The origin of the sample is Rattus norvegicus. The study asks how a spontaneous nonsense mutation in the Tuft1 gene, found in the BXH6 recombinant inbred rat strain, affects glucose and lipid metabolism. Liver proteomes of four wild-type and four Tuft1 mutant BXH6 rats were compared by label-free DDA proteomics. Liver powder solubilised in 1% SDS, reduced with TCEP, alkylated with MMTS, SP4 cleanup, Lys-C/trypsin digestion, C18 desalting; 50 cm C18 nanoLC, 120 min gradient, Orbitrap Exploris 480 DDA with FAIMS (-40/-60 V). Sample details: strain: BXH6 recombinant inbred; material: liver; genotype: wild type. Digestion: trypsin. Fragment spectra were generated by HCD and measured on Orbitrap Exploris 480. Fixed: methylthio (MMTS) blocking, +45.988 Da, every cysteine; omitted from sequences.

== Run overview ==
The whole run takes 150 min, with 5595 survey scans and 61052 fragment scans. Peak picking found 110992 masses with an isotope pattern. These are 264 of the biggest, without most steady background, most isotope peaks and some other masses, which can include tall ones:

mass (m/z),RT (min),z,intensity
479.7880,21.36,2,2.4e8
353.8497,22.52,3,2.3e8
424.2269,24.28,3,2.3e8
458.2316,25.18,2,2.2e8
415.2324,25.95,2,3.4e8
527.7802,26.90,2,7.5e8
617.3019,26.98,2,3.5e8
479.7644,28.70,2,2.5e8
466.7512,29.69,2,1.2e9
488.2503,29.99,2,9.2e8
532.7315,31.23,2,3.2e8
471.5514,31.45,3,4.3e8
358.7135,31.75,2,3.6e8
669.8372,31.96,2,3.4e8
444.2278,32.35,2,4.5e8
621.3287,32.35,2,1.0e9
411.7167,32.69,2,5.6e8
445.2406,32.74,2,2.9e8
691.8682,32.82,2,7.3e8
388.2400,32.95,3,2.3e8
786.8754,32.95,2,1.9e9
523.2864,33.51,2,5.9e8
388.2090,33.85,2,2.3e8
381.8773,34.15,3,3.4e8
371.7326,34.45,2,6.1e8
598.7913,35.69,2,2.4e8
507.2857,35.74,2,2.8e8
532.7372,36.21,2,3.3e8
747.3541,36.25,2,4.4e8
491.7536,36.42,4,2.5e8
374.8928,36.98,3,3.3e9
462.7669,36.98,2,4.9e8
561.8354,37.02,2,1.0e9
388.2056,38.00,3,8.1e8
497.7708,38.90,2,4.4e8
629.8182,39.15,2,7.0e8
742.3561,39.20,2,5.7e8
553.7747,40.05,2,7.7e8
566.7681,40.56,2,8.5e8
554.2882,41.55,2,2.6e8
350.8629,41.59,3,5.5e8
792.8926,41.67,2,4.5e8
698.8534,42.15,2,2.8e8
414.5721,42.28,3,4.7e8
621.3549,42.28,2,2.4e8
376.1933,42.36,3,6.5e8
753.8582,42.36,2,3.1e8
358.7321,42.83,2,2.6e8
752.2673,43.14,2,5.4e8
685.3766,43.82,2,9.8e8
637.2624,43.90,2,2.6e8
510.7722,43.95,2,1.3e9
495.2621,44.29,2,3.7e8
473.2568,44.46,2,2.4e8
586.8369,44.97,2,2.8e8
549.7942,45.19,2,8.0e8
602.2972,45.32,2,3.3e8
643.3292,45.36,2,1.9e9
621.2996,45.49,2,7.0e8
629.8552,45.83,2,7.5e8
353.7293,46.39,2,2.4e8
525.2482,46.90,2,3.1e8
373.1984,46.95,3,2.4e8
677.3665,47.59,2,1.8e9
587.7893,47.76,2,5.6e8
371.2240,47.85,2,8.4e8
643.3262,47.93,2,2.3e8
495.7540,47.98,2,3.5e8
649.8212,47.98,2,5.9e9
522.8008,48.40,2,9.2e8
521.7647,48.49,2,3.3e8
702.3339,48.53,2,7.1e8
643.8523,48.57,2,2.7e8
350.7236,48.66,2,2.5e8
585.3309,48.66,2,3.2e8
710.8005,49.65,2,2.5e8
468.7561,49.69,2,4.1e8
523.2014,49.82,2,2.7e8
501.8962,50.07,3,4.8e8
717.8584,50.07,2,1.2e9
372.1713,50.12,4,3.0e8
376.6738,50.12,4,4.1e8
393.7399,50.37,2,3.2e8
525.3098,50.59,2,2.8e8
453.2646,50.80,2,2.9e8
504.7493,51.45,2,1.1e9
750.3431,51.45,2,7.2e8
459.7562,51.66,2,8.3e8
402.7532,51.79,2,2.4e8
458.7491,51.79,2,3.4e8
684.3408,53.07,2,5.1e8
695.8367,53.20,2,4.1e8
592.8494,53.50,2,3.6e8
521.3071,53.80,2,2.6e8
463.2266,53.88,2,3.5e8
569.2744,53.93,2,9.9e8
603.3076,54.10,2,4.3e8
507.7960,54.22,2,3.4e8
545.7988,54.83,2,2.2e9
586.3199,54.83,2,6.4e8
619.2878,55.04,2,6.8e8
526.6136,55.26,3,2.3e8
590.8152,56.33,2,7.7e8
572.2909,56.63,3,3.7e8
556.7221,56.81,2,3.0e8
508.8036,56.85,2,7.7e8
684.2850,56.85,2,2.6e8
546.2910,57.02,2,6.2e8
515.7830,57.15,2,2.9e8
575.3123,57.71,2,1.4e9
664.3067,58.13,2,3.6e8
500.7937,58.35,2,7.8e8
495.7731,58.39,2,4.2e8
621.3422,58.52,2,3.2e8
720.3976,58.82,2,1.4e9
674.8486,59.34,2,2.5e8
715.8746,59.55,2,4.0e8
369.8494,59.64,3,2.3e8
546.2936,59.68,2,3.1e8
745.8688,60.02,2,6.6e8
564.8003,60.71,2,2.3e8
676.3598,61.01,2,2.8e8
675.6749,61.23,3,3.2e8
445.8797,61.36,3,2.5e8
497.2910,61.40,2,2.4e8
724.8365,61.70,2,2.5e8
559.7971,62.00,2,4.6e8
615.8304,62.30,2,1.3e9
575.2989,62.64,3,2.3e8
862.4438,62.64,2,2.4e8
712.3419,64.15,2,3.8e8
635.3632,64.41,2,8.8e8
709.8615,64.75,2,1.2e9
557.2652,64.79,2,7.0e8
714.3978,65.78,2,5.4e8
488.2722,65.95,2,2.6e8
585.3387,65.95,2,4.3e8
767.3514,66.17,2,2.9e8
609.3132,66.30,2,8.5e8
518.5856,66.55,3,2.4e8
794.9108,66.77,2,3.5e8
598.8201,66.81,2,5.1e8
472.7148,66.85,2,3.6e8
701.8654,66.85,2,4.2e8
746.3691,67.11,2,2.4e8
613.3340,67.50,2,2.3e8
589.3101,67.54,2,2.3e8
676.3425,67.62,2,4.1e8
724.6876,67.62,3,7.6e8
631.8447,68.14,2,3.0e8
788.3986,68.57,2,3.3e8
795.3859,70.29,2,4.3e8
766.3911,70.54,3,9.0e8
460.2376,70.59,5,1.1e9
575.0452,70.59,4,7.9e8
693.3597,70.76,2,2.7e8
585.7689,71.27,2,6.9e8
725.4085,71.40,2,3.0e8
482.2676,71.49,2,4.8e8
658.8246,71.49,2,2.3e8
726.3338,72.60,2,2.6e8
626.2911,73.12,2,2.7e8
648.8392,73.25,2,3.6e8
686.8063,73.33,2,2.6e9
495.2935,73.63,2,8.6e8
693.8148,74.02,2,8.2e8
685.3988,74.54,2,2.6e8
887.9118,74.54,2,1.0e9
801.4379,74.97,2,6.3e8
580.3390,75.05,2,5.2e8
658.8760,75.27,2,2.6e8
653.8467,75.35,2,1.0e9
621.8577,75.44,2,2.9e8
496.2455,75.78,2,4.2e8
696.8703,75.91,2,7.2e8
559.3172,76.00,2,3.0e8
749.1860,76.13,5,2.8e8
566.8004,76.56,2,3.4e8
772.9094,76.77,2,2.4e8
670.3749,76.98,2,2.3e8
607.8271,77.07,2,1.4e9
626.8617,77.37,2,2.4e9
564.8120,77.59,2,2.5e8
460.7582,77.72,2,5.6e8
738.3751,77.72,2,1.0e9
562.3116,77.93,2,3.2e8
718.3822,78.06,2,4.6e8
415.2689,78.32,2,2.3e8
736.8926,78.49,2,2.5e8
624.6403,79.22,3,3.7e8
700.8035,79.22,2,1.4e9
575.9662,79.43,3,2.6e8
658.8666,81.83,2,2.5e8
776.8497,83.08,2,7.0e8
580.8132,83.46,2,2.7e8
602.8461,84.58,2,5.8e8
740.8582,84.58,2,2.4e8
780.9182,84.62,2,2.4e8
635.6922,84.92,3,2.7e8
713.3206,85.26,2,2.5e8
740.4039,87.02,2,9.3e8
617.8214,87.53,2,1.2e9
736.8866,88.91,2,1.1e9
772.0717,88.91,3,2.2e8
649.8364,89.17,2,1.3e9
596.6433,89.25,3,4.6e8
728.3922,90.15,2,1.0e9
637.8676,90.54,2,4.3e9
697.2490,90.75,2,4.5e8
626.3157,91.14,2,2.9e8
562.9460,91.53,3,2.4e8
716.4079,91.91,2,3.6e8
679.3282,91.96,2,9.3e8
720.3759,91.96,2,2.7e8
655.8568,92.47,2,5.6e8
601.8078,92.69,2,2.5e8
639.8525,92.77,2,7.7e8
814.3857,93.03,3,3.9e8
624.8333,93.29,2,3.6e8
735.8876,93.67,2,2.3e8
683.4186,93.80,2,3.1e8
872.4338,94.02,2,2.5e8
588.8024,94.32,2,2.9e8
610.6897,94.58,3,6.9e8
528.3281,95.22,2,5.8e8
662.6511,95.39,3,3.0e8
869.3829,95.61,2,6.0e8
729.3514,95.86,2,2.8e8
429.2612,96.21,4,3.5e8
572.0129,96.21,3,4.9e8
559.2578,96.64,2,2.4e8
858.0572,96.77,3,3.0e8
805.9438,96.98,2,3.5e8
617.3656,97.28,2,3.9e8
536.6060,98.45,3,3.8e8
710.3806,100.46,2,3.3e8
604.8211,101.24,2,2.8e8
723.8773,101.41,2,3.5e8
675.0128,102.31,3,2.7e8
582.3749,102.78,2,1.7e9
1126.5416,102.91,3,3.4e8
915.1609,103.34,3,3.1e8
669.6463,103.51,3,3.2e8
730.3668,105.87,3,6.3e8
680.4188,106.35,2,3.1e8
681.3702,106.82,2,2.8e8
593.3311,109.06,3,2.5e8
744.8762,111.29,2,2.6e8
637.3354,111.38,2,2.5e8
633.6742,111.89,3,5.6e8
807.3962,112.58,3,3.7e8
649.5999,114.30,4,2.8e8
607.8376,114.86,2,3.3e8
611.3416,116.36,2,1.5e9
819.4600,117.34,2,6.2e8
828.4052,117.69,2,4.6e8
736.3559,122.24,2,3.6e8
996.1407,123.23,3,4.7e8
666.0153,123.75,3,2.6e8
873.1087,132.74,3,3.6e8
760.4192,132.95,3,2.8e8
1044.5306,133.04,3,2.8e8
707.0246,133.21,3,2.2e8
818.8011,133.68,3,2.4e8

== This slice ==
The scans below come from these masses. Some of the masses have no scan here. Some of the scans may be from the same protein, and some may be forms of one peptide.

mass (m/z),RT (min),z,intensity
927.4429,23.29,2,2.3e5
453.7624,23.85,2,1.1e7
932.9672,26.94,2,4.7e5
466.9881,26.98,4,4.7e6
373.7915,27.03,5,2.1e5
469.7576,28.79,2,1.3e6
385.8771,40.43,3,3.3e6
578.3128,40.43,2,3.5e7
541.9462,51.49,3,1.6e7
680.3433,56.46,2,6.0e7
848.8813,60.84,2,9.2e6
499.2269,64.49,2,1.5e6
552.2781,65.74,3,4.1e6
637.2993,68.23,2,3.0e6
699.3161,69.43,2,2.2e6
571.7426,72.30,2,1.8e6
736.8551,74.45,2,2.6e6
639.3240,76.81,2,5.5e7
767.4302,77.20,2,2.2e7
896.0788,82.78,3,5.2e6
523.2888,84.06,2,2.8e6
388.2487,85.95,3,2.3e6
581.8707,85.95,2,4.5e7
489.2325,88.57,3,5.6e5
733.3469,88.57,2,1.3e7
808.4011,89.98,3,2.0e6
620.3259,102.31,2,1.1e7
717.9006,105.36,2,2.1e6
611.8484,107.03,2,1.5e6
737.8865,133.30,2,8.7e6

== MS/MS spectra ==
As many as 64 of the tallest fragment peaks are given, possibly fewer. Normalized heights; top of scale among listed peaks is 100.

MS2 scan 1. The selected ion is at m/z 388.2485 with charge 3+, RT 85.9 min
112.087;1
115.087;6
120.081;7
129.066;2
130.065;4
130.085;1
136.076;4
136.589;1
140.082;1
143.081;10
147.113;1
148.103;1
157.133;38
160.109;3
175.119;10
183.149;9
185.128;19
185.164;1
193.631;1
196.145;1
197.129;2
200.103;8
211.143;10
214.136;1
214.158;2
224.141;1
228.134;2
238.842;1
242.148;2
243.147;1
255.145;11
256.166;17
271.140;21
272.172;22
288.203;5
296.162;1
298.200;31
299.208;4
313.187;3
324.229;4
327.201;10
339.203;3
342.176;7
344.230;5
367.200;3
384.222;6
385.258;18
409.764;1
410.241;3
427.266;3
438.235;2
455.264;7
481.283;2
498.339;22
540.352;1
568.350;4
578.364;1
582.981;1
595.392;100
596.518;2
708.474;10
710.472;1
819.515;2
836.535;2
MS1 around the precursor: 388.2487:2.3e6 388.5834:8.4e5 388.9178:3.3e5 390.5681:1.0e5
Assigned peaks: R-NH3 immonium (112.087), int AA-CO (115.087), y2 2+ (136.589), int AA (143.081), a2 (157.133), y1 (175.119), int LP-CO (183.149), b2 (185.128), int AQ (200.103), int LP (211.143), int QL (242.148), y2-NH3 (255.145), b3 (256.166), int AAQ (271.140), y2 (272.172), y5 2+ (298.200), a4 (299.208), int AQL (313.187), int LPL (324.229), b4 (327.201), int QLP (339.203), int LAAQ (384.222), y3 (385.258), int AQLP (410.241), a5 (427.266), b5-NH3 (438.235), b5 (455.264), y4 (498.339), a6 (540.352), b6 (568.350), y5-NH3 (578.364), y5 (595.392), y6 (708.474), y7-NH3 (819.515), y7 (836.535)
Top candidate: ALAAQLPLIPR
Posterior probability: 0.99

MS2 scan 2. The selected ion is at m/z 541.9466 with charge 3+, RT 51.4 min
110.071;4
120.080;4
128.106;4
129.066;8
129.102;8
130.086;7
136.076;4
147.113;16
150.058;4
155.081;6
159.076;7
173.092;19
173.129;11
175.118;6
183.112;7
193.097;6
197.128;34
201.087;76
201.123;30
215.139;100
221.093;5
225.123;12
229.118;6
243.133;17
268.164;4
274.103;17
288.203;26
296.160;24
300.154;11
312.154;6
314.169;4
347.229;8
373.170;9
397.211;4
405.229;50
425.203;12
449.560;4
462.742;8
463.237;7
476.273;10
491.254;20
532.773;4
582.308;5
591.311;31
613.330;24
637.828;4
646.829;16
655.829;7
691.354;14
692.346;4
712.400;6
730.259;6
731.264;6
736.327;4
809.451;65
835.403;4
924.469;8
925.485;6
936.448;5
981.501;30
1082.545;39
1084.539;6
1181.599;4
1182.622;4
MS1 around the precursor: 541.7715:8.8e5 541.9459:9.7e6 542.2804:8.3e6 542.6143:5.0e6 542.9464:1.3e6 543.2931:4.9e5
Assigned peaks: H immonium (110.071), y1-H2O (129.102), y1-NH3 (130.086), y1 (147.113), int TG (159.076), int AE-CO (173.092), int VT-CO (173.129), int VT-H2O (183.112), int PV (197.128), int AE (201.087), int VT (201.123), a2 (215.139), b2-H2O (225.123), int EV (229.118), b2 (243.133), int TGD (274.103), b3-H2O (296.160), int AEV (300.154), int DPV (312.154), b3 (314.169), y3 (347.229), int VTGD (373.170), y7 2+ (405.229), b4-H2O (425.203), y8 2+ (462.742), y4 (476.273), y9 2+ (491.254), y10-H2O 2+ (532.773), y11-H2O 2+ (582.308), y11 2+ (591.311), y5 (613.330), y12-H2O 2+ (646.829), y12 2+ (655.829), y13 2+ (691.354), y6 (712.400), y7 (809.451), y8 (924.469), y9 (981.501), y10 (1082.545)
Top candidate: EIAEVTGDPVHESLK
Posterior probability: 0.99

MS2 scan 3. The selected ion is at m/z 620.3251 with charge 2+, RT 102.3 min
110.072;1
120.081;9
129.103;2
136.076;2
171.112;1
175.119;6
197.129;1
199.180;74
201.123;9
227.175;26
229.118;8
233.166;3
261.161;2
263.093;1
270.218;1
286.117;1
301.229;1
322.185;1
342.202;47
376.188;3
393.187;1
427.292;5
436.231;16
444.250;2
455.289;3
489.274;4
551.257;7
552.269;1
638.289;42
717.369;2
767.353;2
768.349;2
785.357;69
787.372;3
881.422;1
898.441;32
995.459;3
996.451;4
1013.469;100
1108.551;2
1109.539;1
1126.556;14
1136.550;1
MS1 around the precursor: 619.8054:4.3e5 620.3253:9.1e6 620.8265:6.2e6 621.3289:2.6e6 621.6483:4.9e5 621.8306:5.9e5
Assigned peaks: F immonium (120.081), y1 (175.119), a2 (199.180), int LD-CO (201.123), b2 (227.175), int LD (229.118), int LF-CO (233.166), int LF (261.161), y2 (322.185), b3 (342.202), int DLF (376.188), y6 2+ (393.187), a4 (427.292), y3 (436.231), b4 (455.289), int LDLF (489.274), y4 (551.257), y5 (638.289), y6-H2O (767.353), y6 (785.357), y7-NH3 (881.422), y7 (898.441), y8-H2O (995.459), y8 (1013.469), y9-H2O (1108.551), y9 (1126.556)
Top candidate: LLDLFSDNFR
Posterior probability: 0.99

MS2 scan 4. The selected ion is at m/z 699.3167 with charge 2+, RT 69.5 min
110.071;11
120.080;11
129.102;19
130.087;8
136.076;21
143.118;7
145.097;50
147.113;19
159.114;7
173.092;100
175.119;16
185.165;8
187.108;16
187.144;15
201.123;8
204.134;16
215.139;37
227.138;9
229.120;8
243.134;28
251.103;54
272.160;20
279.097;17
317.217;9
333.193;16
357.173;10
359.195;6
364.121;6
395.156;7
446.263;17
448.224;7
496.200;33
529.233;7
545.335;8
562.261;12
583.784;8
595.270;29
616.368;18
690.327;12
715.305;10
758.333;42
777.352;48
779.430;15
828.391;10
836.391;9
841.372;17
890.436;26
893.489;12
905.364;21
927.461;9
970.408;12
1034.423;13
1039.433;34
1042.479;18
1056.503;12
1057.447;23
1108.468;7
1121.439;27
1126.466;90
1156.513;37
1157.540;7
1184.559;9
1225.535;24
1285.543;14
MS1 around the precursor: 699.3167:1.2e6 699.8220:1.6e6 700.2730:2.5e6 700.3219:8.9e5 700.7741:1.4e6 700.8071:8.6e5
Assigned peaks: y1-H2O (129.102), y1-NH3 (130.087), a2 (145.097), y1 (147.113), b2 (173.092), b3 (272.160), y2 (333.193), b4 (359.195), y3 (448.224), y4 (562.261), y5 (690.327), y6 (777.352), y7 (890.436), y8 (1039.433), y9 (1126.466), y10 (1225.535)
Top candidate: TAVSCLSQNDWK
Posterior probability: 0.99
Probable second peptide in the scan: DYSEM(+15.99)YVTCAR, 2+, precursor 700.27. Ions: y1 (175.119), b2 (279.097), y3 (395.156), y4 (496.200), y5 (595.270), y6 (758.333), y7 (905.364), y9 (1121.439)

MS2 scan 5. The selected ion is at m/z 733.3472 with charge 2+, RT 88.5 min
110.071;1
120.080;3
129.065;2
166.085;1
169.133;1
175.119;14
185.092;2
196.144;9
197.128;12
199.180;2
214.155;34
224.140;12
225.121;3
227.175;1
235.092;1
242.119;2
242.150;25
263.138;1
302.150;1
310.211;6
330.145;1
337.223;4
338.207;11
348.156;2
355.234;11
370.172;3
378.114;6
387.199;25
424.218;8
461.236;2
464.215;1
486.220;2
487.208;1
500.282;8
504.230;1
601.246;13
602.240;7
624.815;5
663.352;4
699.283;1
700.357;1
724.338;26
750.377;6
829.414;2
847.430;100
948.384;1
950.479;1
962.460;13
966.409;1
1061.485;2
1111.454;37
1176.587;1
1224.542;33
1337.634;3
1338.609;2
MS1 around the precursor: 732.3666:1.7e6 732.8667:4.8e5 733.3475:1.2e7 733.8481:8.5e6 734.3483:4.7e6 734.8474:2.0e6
Assigned peaks: y1 (175.119), int PS (185.092), int LI-CO (199.180), a2 (214.155), b2-H2O (224.140), b2-NH3 (225.121), int LI (227.175), b2 (242.150), int PSY-H2O (330.145), b3-H2O (337.223), b3-NH3 (338.207), int PSY (348.156), b3 (355.234), y3-NH3 (370.172), int ICD (378.114), y3 (387.199), y7 2+ (424.218), int PSYI (461.236), b4-H2O (486.220), b4-NH3 (487.208), y4 (500.282), b4 (504.230), b5-H2O (601.246), y5 (663.352), b6-NH3 (699.283), precursor-H2O 2+ (724.338), y6 (750.377), y7-H2O (829.414), y7 (847.430), y8 (962.460), b8 (966.409), b9-H2O (1061.485), y9 (1111.454), y10 (1224.542), y11 (1337.634)
Top candidate: QLICDPSYIPDR
Posterior probability: 0.99

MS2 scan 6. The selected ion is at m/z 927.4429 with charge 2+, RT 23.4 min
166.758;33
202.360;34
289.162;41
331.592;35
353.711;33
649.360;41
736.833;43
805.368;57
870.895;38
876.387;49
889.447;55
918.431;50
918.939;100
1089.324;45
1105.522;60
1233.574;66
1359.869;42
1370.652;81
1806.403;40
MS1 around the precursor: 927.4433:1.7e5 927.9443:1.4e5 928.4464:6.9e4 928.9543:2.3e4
Assigned peaks: y2 (289.162), y13-NH3 2+ (805.368), y14 2+ (870.895), y7 (889.447), precursor-H2O 2+ (918.431), precursor-NH3 2+ (918.939), y9 (1105.522), y10 (1233.574), y11 (1370.652)
Top candidate: LNQQHQTDQTELENR
Posterior probability: 0.90

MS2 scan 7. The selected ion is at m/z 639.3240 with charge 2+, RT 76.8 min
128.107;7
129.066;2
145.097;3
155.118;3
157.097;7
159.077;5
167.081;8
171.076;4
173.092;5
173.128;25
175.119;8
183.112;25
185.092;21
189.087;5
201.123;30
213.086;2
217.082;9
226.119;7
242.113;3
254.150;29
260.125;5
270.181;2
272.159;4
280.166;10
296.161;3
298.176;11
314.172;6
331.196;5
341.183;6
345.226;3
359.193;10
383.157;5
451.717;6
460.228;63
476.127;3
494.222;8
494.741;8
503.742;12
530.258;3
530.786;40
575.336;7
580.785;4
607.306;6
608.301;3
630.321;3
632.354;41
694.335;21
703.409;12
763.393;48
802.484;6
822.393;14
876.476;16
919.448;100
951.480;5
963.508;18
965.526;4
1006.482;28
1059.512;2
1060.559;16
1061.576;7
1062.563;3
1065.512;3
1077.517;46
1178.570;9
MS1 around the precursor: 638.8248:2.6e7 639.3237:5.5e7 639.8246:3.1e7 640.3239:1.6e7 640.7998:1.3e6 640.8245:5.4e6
Assigned peaks: int TA-CO (145.097), int SP-CO (157.097), int AS (159.077), int SP-H2O (167.081), int TA (173.092), a2 (173.128), y1 (175.119), b2-H2O (183.112), int SP (185.092), b2 (201.123), int PQ (226.119), int TAS-H2O (242.113), b3-H2O (254.150), int TAS (260.125), b3 (272.159), a4 (331.196), b4-H2O (341.183), y3 (345.226), b4 (359.193), y8-NH3 2+ (451.717), y8 2+ (460.228), y4 (494.222), y9-H2O 2+ (494.741), y9 2+ (503.742), y10-H2O 2+ (530.258), y11-H2O 2+ (580.785), y5 (607.306), precursor-H2O 2+ (630.321), y6 (694.335), y7 (822.393), y8 (919.448), y9 (1006.482), y10-H2O (1059.512), y10 (1077.517), y11 (1178.570)
Top candidate: VTASPQSLCGLR
Posterior probability: 0.99

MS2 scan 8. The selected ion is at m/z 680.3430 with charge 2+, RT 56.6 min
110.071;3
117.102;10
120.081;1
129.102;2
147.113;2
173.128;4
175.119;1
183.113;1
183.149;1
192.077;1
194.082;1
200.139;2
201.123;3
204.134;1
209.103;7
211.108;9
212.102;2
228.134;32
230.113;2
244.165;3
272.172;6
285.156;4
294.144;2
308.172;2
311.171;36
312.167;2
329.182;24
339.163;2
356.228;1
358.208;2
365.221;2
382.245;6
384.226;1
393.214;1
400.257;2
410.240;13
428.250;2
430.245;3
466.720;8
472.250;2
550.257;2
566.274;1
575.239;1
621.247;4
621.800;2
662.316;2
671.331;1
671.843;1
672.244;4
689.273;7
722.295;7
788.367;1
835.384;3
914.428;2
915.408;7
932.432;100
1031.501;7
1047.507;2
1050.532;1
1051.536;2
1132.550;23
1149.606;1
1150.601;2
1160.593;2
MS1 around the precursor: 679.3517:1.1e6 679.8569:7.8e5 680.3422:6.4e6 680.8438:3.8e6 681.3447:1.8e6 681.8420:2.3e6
Assigned peaks: y1-H2O (129.102), y1 (147.113), int TV-CO (173.128), int TV-H2O (183.113), a2 (200.139), int TV (201.123), b2-NH3 (211.108), int NP (212.102), b2 (228.134), int QT (230.113), y2 (244.165), b3-H2O (311.171), b3 (329.182), y3 (358.208), a4 (400.257), b4-H2O (410.240), b4 (428.250), y8 2+ (466.720), y4 (472.250), y5 (621.247), y11-H2O 2+ (621.800), precursor-H2O 2+ (671.331), int PLTCNN (689.273), y6 (722.295), y7 (835.384), y8-H2O (914.428), y8-NH3 (915.408), y8 (932.432), y9 (1031.501), y10 (1132.550)
Top candidate: VQTVPLTCNNPK
Posterior probability: 0.99

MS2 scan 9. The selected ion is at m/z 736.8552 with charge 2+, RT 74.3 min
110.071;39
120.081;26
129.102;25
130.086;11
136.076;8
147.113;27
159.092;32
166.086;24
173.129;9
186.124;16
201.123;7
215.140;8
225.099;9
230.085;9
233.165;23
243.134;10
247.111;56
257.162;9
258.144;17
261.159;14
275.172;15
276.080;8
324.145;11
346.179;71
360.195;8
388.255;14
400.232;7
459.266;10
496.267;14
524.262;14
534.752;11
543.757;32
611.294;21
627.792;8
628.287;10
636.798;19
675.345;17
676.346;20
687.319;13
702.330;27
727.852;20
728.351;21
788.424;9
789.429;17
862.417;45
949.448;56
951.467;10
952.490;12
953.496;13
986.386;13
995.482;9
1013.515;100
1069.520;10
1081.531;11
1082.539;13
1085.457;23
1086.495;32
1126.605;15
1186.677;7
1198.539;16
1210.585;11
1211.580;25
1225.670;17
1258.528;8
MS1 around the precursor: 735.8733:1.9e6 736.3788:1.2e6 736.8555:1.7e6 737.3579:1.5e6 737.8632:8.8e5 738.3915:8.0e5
Assigned peaks: H immonium (110.071), y1-H2O (129.102), y1-NH3 (130.086), y1 (147.113), W immonium (159.092), a2 (173.129), b2 (201.123), int HS (225.099), y2-H2O (257.162), y2-NH3 (258.144), y2 (275.172), int WH (324.145), y3 (388.255), a4 (496.267), b4 (524.262), y9-H2O 2+ (534.752), y9 2+ (543.757), b5 (611.294), y10-H2O 2+ (627.792), y10-NH3 2+ (628.287), y10 2+ (636.798), y11 2+ (687.319), precursor-H2O 2+ (727.852), precursor-H2O 2+ 13C (728.351), y7 (862.417), y8 (949.448), b8 (986.386), b9 (1085.457), b10 (1198.539)
Top candidate: VTWHSPCEVLQK
Posterior probability: 0.99

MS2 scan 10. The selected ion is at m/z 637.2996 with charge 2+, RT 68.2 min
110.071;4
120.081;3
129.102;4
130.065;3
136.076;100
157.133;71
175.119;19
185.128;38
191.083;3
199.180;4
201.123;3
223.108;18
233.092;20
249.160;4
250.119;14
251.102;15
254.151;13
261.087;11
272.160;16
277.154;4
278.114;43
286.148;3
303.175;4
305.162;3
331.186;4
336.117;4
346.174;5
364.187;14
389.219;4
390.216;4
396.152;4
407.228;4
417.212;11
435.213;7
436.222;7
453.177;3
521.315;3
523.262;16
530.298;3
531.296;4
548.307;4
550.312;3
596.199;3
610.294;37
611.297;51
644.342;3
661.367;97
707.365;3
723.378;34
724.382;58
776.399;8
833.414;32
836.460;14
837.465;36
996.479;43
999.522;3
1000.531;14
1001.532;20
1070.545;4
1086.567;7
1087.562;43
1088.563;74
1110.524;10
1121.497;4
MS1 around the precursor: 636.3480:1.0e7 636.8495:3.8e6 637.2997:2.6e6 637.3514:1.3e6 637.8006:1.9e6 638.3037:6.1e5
Assigned peaks: F immonium (120.081), Y immonium (136.076), y1 (175.119), a2 (250.119), b2-NH3 (261.087), b2 (278.114), y5 2+ (331.186), int YGD (336.117), y7 2+ (417.212), b5-NH3 (596.199), y5-NH3 (644.342), y5 (661.367), y6 (776.399), y7 (833.414), y8 (996.479), y9 (1110.524)
Top candidate: YNYGDPEFLR
Posterior probability: 0.99

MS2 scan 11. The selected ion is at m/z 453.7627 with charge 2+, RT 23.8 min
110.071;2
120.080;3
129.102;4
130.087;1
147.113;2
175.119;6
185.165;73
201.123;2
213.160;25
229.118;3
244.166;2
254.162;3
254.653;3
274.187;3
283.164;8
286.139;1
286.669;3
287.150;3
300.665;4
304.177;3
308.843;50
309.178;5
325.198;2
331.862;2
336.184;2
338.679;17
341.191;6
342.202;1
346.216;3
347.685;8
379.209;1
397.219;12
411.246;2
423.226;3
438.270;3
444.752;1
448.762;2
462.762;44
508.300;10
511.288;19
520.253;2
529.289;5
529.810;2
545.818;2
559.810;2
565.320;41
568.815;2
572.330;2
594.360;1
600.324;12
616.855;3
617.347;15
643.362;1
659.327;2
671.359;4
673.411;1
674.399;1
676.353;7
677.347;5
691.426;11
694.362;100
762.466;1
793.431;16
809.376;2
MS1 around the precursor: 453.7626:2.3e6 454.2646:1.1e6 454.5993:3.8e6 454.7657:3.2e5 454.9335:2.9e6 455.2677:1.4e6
Assigned peaks: H immonium (110.071), y1 (175.119), a2 (185.165), int VE-CO (201.123), b2 (213.160), int VE (229.118), y4 2+ (254.653), y2 (274.187), y5 2+ (283.164), int VEG (286.139), y6-H2O 2+ (338.679), b3 (342.202), y6 2+ (347.685), y7 2+ (397.219), y3 (411.246), precursor-H2O 2+ (444.752), y4 (508.300), y5 (565.320), y6-H2O (676.353), y6 (694.362), y7 (793.431)
Top candidate: LVEGPHVR
Posterior probability: 0.99

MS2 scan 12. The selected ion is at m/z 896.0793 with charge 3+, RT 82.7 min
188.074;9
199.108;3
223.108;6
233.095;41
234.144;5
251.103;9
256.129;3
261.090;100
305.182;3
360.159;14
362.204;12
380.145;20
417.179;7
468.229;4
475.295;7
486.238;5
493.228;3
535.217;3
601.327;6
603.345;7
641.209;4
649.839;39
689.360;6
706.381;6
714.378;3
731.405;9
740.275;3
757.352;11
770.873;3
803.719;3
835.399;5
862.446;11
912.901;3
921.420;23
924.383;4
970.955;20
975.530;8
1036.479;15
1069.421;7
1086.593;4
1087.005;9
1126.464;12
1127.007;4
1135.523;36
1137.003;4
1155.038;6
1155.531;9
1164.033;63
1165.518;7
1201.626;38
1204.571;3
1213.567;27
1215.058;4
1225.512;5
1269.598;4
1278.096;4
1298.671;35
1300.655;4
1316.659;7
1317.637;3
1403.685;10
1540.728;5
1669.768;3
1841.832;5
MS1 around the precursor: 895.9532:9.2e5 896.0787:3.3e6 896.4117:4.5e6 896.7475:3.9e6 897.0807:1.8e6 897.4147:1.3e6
Assigned peaks: int PT (199.108), a2 (233.095), y2 (234.144), int GPT (256.129), b2 (261.090), y3 (305.182), b3 (360.159), y4 (362.204), b4 (417.179), y5 (475.295), int PTMVG (486.238), y11 2+ (601.327), y6 (603.345), y7-NH3 (714.378), y7 (731.405), y14 2+ (770.873), y15 2+ (835.399), y8 (862.446), b17 2+ (912.901), y17 2+ (921.420), y18 2+ (970.955), y9 (975.530), y19 2+ (1036.479), y20 2+ (1087.005), y21-NH3 2+ (1127.007), y21 2+ (1135.523), y22-H2O 2+ (1155.038), y22-NH3 2+ (1155.531), y22 2+ (1164.033), y11 (1201.626), y23-H2O 2+ (1204.571), y23 2+ (1213.567), y24-NH3 2+ (1269.598), y24 2+ (1278.096), y12 (1316.659), y13 (1403.685), y14 (1540.728), y15 (1669.768), y17 (1841.832)
Top candidate: MEVGPTMVGDEHSDPELMQQLGASK
Posterior probability: 0.99

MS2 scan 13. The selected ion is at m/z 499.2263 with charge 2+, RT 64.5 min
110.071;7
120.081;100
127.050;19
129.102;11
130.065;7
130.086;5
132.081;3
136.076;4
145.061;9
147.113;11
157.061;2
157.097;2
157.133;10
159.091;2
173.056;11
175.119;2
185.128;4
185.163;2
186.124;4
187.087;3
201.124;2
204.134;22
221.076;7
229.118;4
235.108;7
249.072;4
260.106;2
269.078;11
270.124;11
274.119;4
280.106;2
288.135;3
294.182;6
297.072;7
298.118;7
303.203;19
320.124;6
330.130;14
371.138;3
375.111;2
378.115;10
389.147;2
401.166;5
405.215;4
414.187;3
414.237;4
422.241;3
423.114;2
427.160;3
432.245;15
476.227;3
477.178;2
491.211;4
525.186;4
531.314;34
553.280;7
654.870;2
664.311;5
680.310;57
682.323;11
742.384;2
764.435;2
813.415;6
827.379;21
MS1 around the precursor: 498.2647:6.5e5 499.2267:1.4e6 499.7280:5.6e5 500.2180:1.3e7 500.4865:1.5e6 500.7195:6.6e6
Assigned peaks: F immonium (120.081), y1-H2O (129.102), y1-NH3 (130.086), y1 (147.113), W immonium (159.091), a2 (288.135), y2 (294.182), b2-H2O (298.118), int EMQ-H2O (371.138), int EMQ (389.147), y3-NH3 (405.215), y3 (422.241), b3-H2O (427.160), y4 (553.280), y5-H2O (664.311), y5 (682.323)
Top candidate: EWEMQFK
Posterior probability: 0.99
Probable second peptide in the scan: GDFCVEVGK, 2+, precursor 500.22. Ions: b2 (173.056), y2 (204.134), y3 (303.203), b3 (320.124), y4 (432.245), y5 (531.314), y6 (680.310), y7 (827.379)

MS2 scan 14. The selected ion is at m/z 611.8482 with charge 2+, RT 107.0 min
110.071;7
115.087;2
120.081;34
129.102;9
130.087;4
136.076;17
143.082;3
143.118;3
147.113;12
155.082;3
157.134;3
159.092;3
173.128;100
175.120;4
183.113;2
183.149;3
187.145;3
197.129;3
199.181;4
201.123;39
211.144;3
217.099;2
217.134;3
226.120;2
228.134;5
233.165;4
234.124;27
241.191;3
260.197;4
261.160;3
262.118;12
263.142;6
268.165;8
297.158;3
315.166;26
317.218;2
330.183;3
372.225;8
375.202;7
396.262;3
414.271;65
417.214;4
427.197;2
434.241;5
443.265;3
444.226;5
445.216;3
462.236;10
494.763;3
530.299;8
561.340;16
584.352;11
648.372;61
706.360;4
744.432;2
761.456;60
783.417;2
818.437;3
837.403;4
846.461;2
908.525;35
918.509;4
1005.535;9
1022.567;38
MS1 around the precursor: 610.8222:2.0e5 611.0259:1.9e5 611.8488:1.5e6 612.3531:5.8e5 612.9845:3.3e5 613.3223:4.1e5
Assigned peaks: F immonium (120.081), y1-H2O (129.102), y1-NH3 (130.087), y1 (147.113), int PG (155.082), a2 (173.128), b2-H2O (183.113), b2 (201.123), int LN (228.134), int FL-CO (233.165), int NF-CO (234.124), y2 (260.197), int FL (261.160), int NF (262.118), int PGL (268.165), b3-H2O (297.158), b3 (315.166), y3 (317.218), y7-H2O 2+ (372.225), int LNF (375.202), y4-H2O (396.262), y4 (414.271), a4 (434.241), b4-H2O (444.226), b4 (462.236), y5 (561.340), y6 (648.372), y7-NH3 (744.432), y7 (761.456), y8 (908.525), y9-NH3 (1005.535), y9 (1022.567)
Top candidate: SLNFLSFPGLK
Posterior probability: 0.99

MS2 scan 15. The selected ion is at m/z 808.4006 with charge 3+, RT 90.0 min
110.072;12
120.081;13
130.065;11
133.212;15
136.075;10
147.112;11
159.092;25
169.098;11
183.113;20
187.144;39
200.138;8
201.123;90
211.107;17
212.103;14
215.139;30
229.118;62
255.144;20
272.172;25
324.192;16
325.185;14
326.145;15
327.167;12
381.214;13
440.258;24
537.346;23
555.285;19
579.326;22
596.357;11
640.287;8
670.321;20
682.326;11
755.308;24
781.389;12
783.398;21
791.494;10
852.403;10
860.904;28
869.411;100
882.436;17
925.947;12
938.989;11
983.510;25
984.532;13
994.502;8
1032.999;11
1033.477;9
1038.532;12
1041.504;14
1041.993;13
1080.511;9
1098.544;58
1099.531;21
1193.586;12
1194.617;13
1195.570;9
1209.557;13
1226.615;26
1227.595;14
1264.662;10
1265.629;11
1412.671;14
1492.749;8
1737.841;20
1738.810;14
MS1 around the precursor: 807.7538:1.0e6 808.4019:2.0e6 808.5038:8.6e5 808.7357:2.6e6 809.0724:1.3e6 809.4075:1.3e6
Assigned peaks: H immonium (110.072), y1 (147.112), W immonium (159.092), a2 (201.123), b2-H2O (211.107), int PN (212.103), b2 (229.118), b3-H2O (324.192), int LPN (325.185), int PNN (326.145), b4-H2O (381.214), y4 (440.258), y5 (555.285), int PNNWQ (640.287), y6 (670.321), int PNNWQD (755.308), y7 (783.398), y15-NH3 2+ (860.904), y15 2+ (869.411), y16 2+ (925.947), y9 (983.510), b10-NH3 (994.502), y19-NH3 2+ (1032.999), y19 2+ (1041.504), y10-H2O (1080.511), y10 (1098.544), y11-NH3 (1209.557), y11 (1226.615), y12 (1412.671), y15 (1737.841)
Top candidate: EVLGSSLPNNWQDISLDDGHVK
Posterior probability: 0.99

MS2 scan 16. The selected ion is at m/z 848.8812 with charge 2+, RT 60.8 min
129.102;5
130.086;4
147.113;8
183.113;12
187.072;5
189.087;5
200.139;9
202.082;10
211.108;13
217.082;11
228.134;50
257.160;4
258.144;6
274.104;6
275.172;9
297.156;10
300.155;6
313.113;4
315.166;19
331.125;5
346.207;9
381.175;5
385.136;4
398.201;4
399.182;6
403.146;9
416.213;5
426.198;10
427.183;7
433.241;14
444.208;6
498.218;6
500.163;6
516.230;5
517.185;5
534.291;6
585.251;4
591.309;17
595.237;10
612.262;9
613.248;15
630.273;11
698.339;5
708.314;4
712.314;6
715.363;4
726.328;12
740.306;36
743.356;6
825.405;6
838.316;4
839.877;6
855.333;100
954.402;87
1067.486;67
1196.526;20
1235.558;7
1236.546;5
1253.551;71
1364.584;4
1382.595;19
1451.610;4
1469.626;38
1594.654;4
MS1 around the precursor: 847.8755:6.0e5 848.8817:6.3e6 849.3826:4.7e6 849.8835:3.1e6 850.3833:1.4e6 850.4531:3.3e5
Assigned peaks: y1-H2O (129.102), y1-NH3 (130.086), y1 (147.113), int EG (187.072), int TS (189.087), a2 (200.139), int NS (202.082), b2-NH3 (211.108), int SE (217.082), b2 (228.134), y2-H2O (257.160), y2-NH3 (258.144), int SEG (274.104), y2 (275.172), b3-H2O (297.156), int GEL (300.155), int NSE-H2O (313.113), b3 (315.166), int NSE (331.125), y3 (346.207), int SEGE (403.146), y4-NH3 (416.213), b4-H2O (426.198), b4-NH3 (427.183), y4 (433.241), b4 (444.208), y5 (534.291), y6 (591.309), b6-H2O (612.262), b6-NH3 (613.248), b6 (630.273), a7 (715.363), b7-NH3 (726.328), y7 (740.306), b7 (743.356), b8-NH3 (825.405), precursor-H2O 2+ (839.877), y8 (855.333), y9 (954.402), y10 (1067.486), y11 (1196.526), y12 (1253.551), y13-H2O (1364.584), y13 (1382.595), y14-H2O (1451.610), y14 (1469.626)
Top candidate: LNSEGELVDCGTSAQK
Posterior probability: 0.99

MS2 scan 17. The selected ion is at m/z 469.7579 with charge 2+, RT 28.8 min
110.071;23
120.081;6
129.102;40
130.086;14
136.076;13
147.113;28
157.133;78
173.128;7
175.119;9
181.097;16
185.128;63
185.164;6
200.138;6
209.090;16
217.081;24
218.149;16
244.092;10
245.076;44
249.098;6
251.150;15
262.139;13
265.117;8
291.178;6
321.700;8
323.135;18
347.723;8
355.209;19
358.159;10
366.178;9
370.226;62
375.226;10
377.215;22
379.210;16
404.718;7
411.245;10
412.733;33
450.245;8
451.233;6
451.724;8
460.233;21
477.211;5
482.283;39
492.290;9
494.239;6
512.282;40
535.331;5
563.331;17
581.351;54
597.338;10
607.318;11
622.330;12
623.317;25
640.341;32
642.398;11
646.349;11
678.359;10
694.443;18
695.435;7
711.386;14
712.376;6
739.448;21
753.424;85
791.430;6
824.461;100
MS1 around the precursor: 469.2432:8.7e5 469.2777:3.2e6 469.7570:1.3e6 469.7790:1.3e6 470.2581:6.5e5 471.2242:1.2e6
Assigned peaks: H immonium (110.071), y1 (175.119), a2 (217.081), b2 (245.076), y5 2+ (291.178), y6 2+ (347.723), b3 (358.159), y3 (411.245), y4 (482.283), y5 (581.351), y6 (694.443)
Top candidate: DEIVAHVR
Posterior probability: 0.98

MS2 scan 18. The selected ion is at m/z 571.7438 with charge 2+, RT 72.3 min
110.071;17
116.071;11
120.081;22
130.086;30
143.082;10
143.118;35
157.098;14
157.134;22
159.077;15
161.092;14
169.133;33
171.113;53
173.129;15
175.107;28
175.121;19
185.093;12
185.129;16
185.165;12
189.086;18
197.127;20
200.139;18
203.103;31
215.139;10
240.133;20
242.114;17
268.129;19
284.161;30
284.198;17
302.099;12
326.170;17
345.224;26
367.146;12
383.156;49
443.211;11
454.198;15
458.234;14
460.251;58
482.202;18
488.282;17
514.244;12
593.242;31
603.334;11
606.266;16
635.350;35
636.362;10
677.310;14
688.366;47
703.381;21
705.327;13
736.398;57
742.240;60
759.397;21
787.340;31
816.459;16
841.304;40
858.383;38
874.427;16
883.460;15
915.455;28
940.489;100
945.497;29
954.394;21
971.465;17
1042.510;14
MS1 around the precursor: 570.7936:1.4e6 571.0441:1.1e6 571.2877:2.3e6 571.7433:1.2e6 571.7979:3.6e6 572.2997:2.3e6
Assigned peaks: y1-NH3 (130.086), a2 (161.092), b2 (189.086), y2-H2O (200.139), b3-H2O (284.161), y3 (367.146), y5 (593.242), y6 (742.240), y7 (841.304), y8 (954.394)
Top candidate: STLVCPECAK
Posterior probability: 0.99

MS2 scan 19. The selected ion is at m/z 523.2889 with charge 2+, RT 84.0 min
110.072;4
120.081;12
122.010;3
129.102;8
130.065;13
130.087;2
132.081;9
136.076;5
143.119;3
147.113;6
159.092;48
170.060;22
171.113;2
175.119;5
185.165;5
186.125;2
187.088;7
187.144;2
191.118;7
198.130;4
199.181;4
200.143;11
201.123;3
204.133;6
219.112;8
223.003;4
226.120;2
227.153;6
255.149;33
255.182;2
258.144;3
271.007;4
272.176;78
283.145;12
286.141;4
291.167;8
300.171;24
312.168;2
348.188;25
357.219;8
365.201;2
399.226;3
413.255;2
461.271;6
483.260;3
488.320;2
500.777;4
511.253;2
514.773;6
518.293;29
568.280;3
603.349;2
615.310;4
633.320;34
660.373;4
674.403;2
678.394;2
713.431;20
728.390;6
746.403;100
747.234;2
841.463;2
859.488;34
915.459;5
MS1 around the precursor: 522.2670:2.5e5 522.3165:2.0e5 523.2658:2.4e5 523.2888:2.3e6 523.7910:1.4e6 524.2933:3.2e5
Assigned peaks: y1-H2O (129.102), y1-NH3 (130.087), int GI-CO (143.119), y1 (147.113), W immonium (159.092), int GI (171.113), y2-H2O (186.125), y2 (204.133), int IGS (258.144), a2 (272.176), int LDG (286.141), y3 (291.167), b2 (300.171), y4 (348.188), int LLDG (399.226), b3 (413.255), y5 (461.271), precursor-NH3 2+ (514.773), y6 (518.293), y7-H2O (615.310), y7 (633.320), y8-H2O (728.390), y8 (746.403), y9 (859.488)
Top candidate: WLLDGIGSGK
Posterior probability: 0.99

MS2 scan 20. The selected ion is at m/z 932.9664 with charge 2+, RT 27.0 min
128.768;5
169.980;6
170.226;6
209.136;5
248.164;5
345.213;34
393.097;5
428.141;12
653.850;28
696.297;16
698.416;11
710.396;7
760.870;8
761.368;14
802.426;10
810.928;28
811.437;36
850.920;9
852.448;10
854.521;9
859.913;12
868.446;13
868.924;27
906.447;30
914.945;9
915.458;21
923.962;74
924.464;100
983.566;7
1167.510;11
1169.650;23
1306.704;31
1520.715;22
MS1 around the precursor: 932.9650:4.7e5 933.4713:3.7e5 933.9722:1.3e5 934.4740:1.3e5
Assigned peaks: y2 (248.164), y3 (345.213), b4-H2O (428.141), y10 2+ (653.850), b6 (696.297), y6 (698.416), y11 2+ (710.396), b12 2+ (760.870), b12 2+ 13C (761.368), y13-NH3 2+ (802.426), y13 2+ (810.928), b14-H2O 2+ (850.920), y7 (854.521), b14 2+ (859.913), y14 2+ (868.446), precursor-H2O 2+ (923.962), precursor-NH3 2+ (924.464), y8 (983.566), b9 (1167.510), y9 (1169.650), y10 (1306.704), b12 (1520.715)
Top candidate: EDNSIHWERPQKPTK
Posterior probability: 0.99

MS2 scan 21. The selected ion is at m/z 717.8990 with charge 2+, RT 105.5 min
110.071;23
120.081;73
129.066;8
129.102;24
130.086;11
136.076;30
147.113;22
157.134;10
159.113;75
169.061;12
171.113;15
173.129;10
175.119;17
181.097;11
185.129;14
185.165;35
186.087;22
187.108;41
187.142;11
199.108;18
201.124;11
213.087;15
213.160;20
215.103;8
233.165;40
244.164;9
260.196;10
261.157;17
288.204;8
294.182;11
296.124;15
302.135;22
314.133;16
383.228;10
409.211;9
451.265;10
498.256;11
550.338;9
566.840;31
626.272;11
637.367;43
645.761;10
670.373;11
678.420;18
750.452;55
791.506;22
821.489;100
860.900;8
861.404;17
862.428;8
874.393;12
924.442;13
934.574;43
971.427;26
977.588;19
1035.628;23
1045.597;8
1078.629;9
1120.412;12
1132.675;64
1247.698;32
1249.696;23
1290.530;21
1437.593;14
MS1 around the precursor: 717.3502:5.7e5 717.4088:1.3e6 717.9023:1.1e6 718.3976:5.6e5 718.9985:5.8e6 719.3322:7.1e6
Assigned peaks: F immonium (120.081), y1-H2O (129.102), y1-NH3 (130.086), y1 (147.113), b2-NH3 (169.061), b2 (186.087), y2 (260.196), b6-H2O (626.272), y6 (678.420), y7 (791.506), y8 (977.588), y9 (1078.629), y11 (1249.696)
Top candidate: GQGNTWLTAFVLK
Posterior probability: 0.90

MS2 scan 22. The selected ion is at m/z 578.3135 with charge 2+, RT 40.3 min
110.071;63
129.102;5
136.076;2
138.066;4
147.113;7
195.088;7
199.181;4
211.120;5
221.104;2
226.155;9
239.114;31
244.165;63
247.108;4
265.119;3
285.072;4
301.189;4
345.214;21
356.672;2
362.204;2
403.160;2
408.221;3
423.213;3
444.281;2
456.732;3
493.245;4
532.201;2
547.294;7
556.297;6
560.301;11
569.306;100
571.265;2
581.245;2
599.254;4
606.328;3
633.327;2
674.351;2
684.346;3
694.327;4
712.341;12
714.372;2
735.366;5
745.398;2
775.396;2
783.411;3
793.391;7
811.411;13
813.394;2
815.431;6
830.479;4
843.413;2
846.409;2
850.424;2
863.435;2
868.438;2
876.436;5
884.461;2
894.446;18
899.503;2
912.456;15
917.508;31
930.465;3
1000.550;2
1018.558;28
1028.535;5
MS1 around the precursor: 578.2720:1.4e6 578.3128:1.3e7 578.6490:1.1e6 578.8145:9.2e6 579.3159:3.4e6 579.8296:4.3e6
Assigned peaks: H immonium (110.071), y1-H2O (129.102), y1 (147.113), a2 (211.120), b2-H2O (221.104), y2-H2O (226.155), b2 (239.114), y2 (244.165), y3 (345.214), b6 2+ (356.672), y4 (444.281), b8 2+ (456.732), precursor-H2O 2+ (569.306), a5 (571.265), b5-H2O (581.245), b5 (599.254), a6 (684.346), b6-H2O (694.327), b6 (712.341), a7 (783.411), b7 (811.411), y7 (830.479), a8 (884.461), b8-H2O (894.446), y8-H2O (899.503), b8 (912.456), y8 (917.508), y9-H2O (1000.550), y9 (1018.558)
Top candidate: HTSSWLVTPK
Posterior probability: 0.99

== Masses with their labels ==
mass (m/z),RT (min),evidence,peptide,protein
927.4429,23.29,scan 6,LNQQHQTDQTELENR,Mtus1
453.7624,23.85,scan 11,LVEGPHVR,Mlycd
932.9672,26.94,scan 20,EDNSIHWERPQKPTK,A1i3 (or a close relative)
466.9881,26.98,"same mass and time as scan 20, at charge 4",EDNSIHWERPQKPTK,A1i3 (or a close relative)
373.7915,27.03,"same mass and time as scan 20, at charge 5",EDNSIHWERPQKPTK,A1i3 (or a close relative)
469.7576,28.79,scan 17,DEIVAHVR,Ndufaf1
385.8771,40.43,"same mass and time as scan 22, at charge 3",HTSSWLVTPK,A1i3 (or a close relative)
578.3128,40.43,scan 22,HTSSWLVTPK,A1i3 (or a close relative)
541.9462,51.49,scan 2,EIAEVTGDPVHESLK,Mlycd
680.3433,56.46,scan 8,VQTVPLTCNNPK,A1i3 (or a close relative)
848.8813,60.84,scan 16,LNSEGELVDCGTSAQK,Spr
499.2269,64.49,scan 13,EWEMQFK,Pgrmc2
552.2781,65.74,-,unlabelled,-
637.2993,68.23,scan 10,YNYGDPEFLR,Cyp2t1
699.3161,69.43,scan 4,TAVSCLSQNDWK,Dcun1d1
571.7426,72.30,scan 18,STLVCPECAK,Usp15 (or a close relative)
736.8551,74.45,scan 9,VTWHSPCEVLQK,Mlycd
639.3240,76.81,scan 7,VTASPQSLCGLR,A1i3 (or a close relative)
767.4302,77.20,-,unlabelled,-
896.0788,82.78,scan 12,MEVGPTMVGDEHSDPELMQQLGASK,Gchfr
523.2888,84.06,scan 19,WLLDGIGSGK,Palmd
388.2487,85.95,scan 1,ALAAQLPLIPR,Fahd2a
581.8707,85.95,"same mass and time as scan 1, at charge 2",ALAAQLPLIPR,Fahd2a
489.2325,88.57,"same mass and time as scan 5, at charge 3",QLICDPSYIPDR,Gdi1
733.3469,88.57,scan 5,QLICDPSYIPDR,Gdi1
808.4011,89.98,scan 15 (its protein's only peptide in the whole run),EVLGSSLPNNWQDISLDDGHVK,Large ribosomal subunit protein mL50 (A0A8I6AF38) (rests on one peptide)
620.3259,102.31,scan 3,LLDLFSDNFR,Cyp2t1
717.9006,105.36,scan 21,GQGNTWLTAFVLK,A1i3 (or a close relative)
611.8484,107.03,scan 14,SLNFLSFPGLK,Npl
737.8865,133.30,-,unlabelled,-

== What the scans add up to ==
- Scans 2, 9 and 11: 3 peptides of Malonyl-CoA decarboxylase, mitochondrial (Mlycd, Q920F5). These scans cover residues 168-175, 199-210 and 361-375 of its 492 residues.
- Scans 3 and 10: 2 peptides of unspecific monooxygenase (Cyp2t1, E9PSZ7). These scans cover residues 202-221 of its 505 residues.
- Scans 7, 8, 20, 21 and 22: 5 peptides of Alpha-1-inhibitor 3 (A1i3, P14046). These scans cover residues 587-598, 857-866, 1038-1050, 1180-1194 and 1348-1359 of its 1477 residues. Each could also come from a close relative.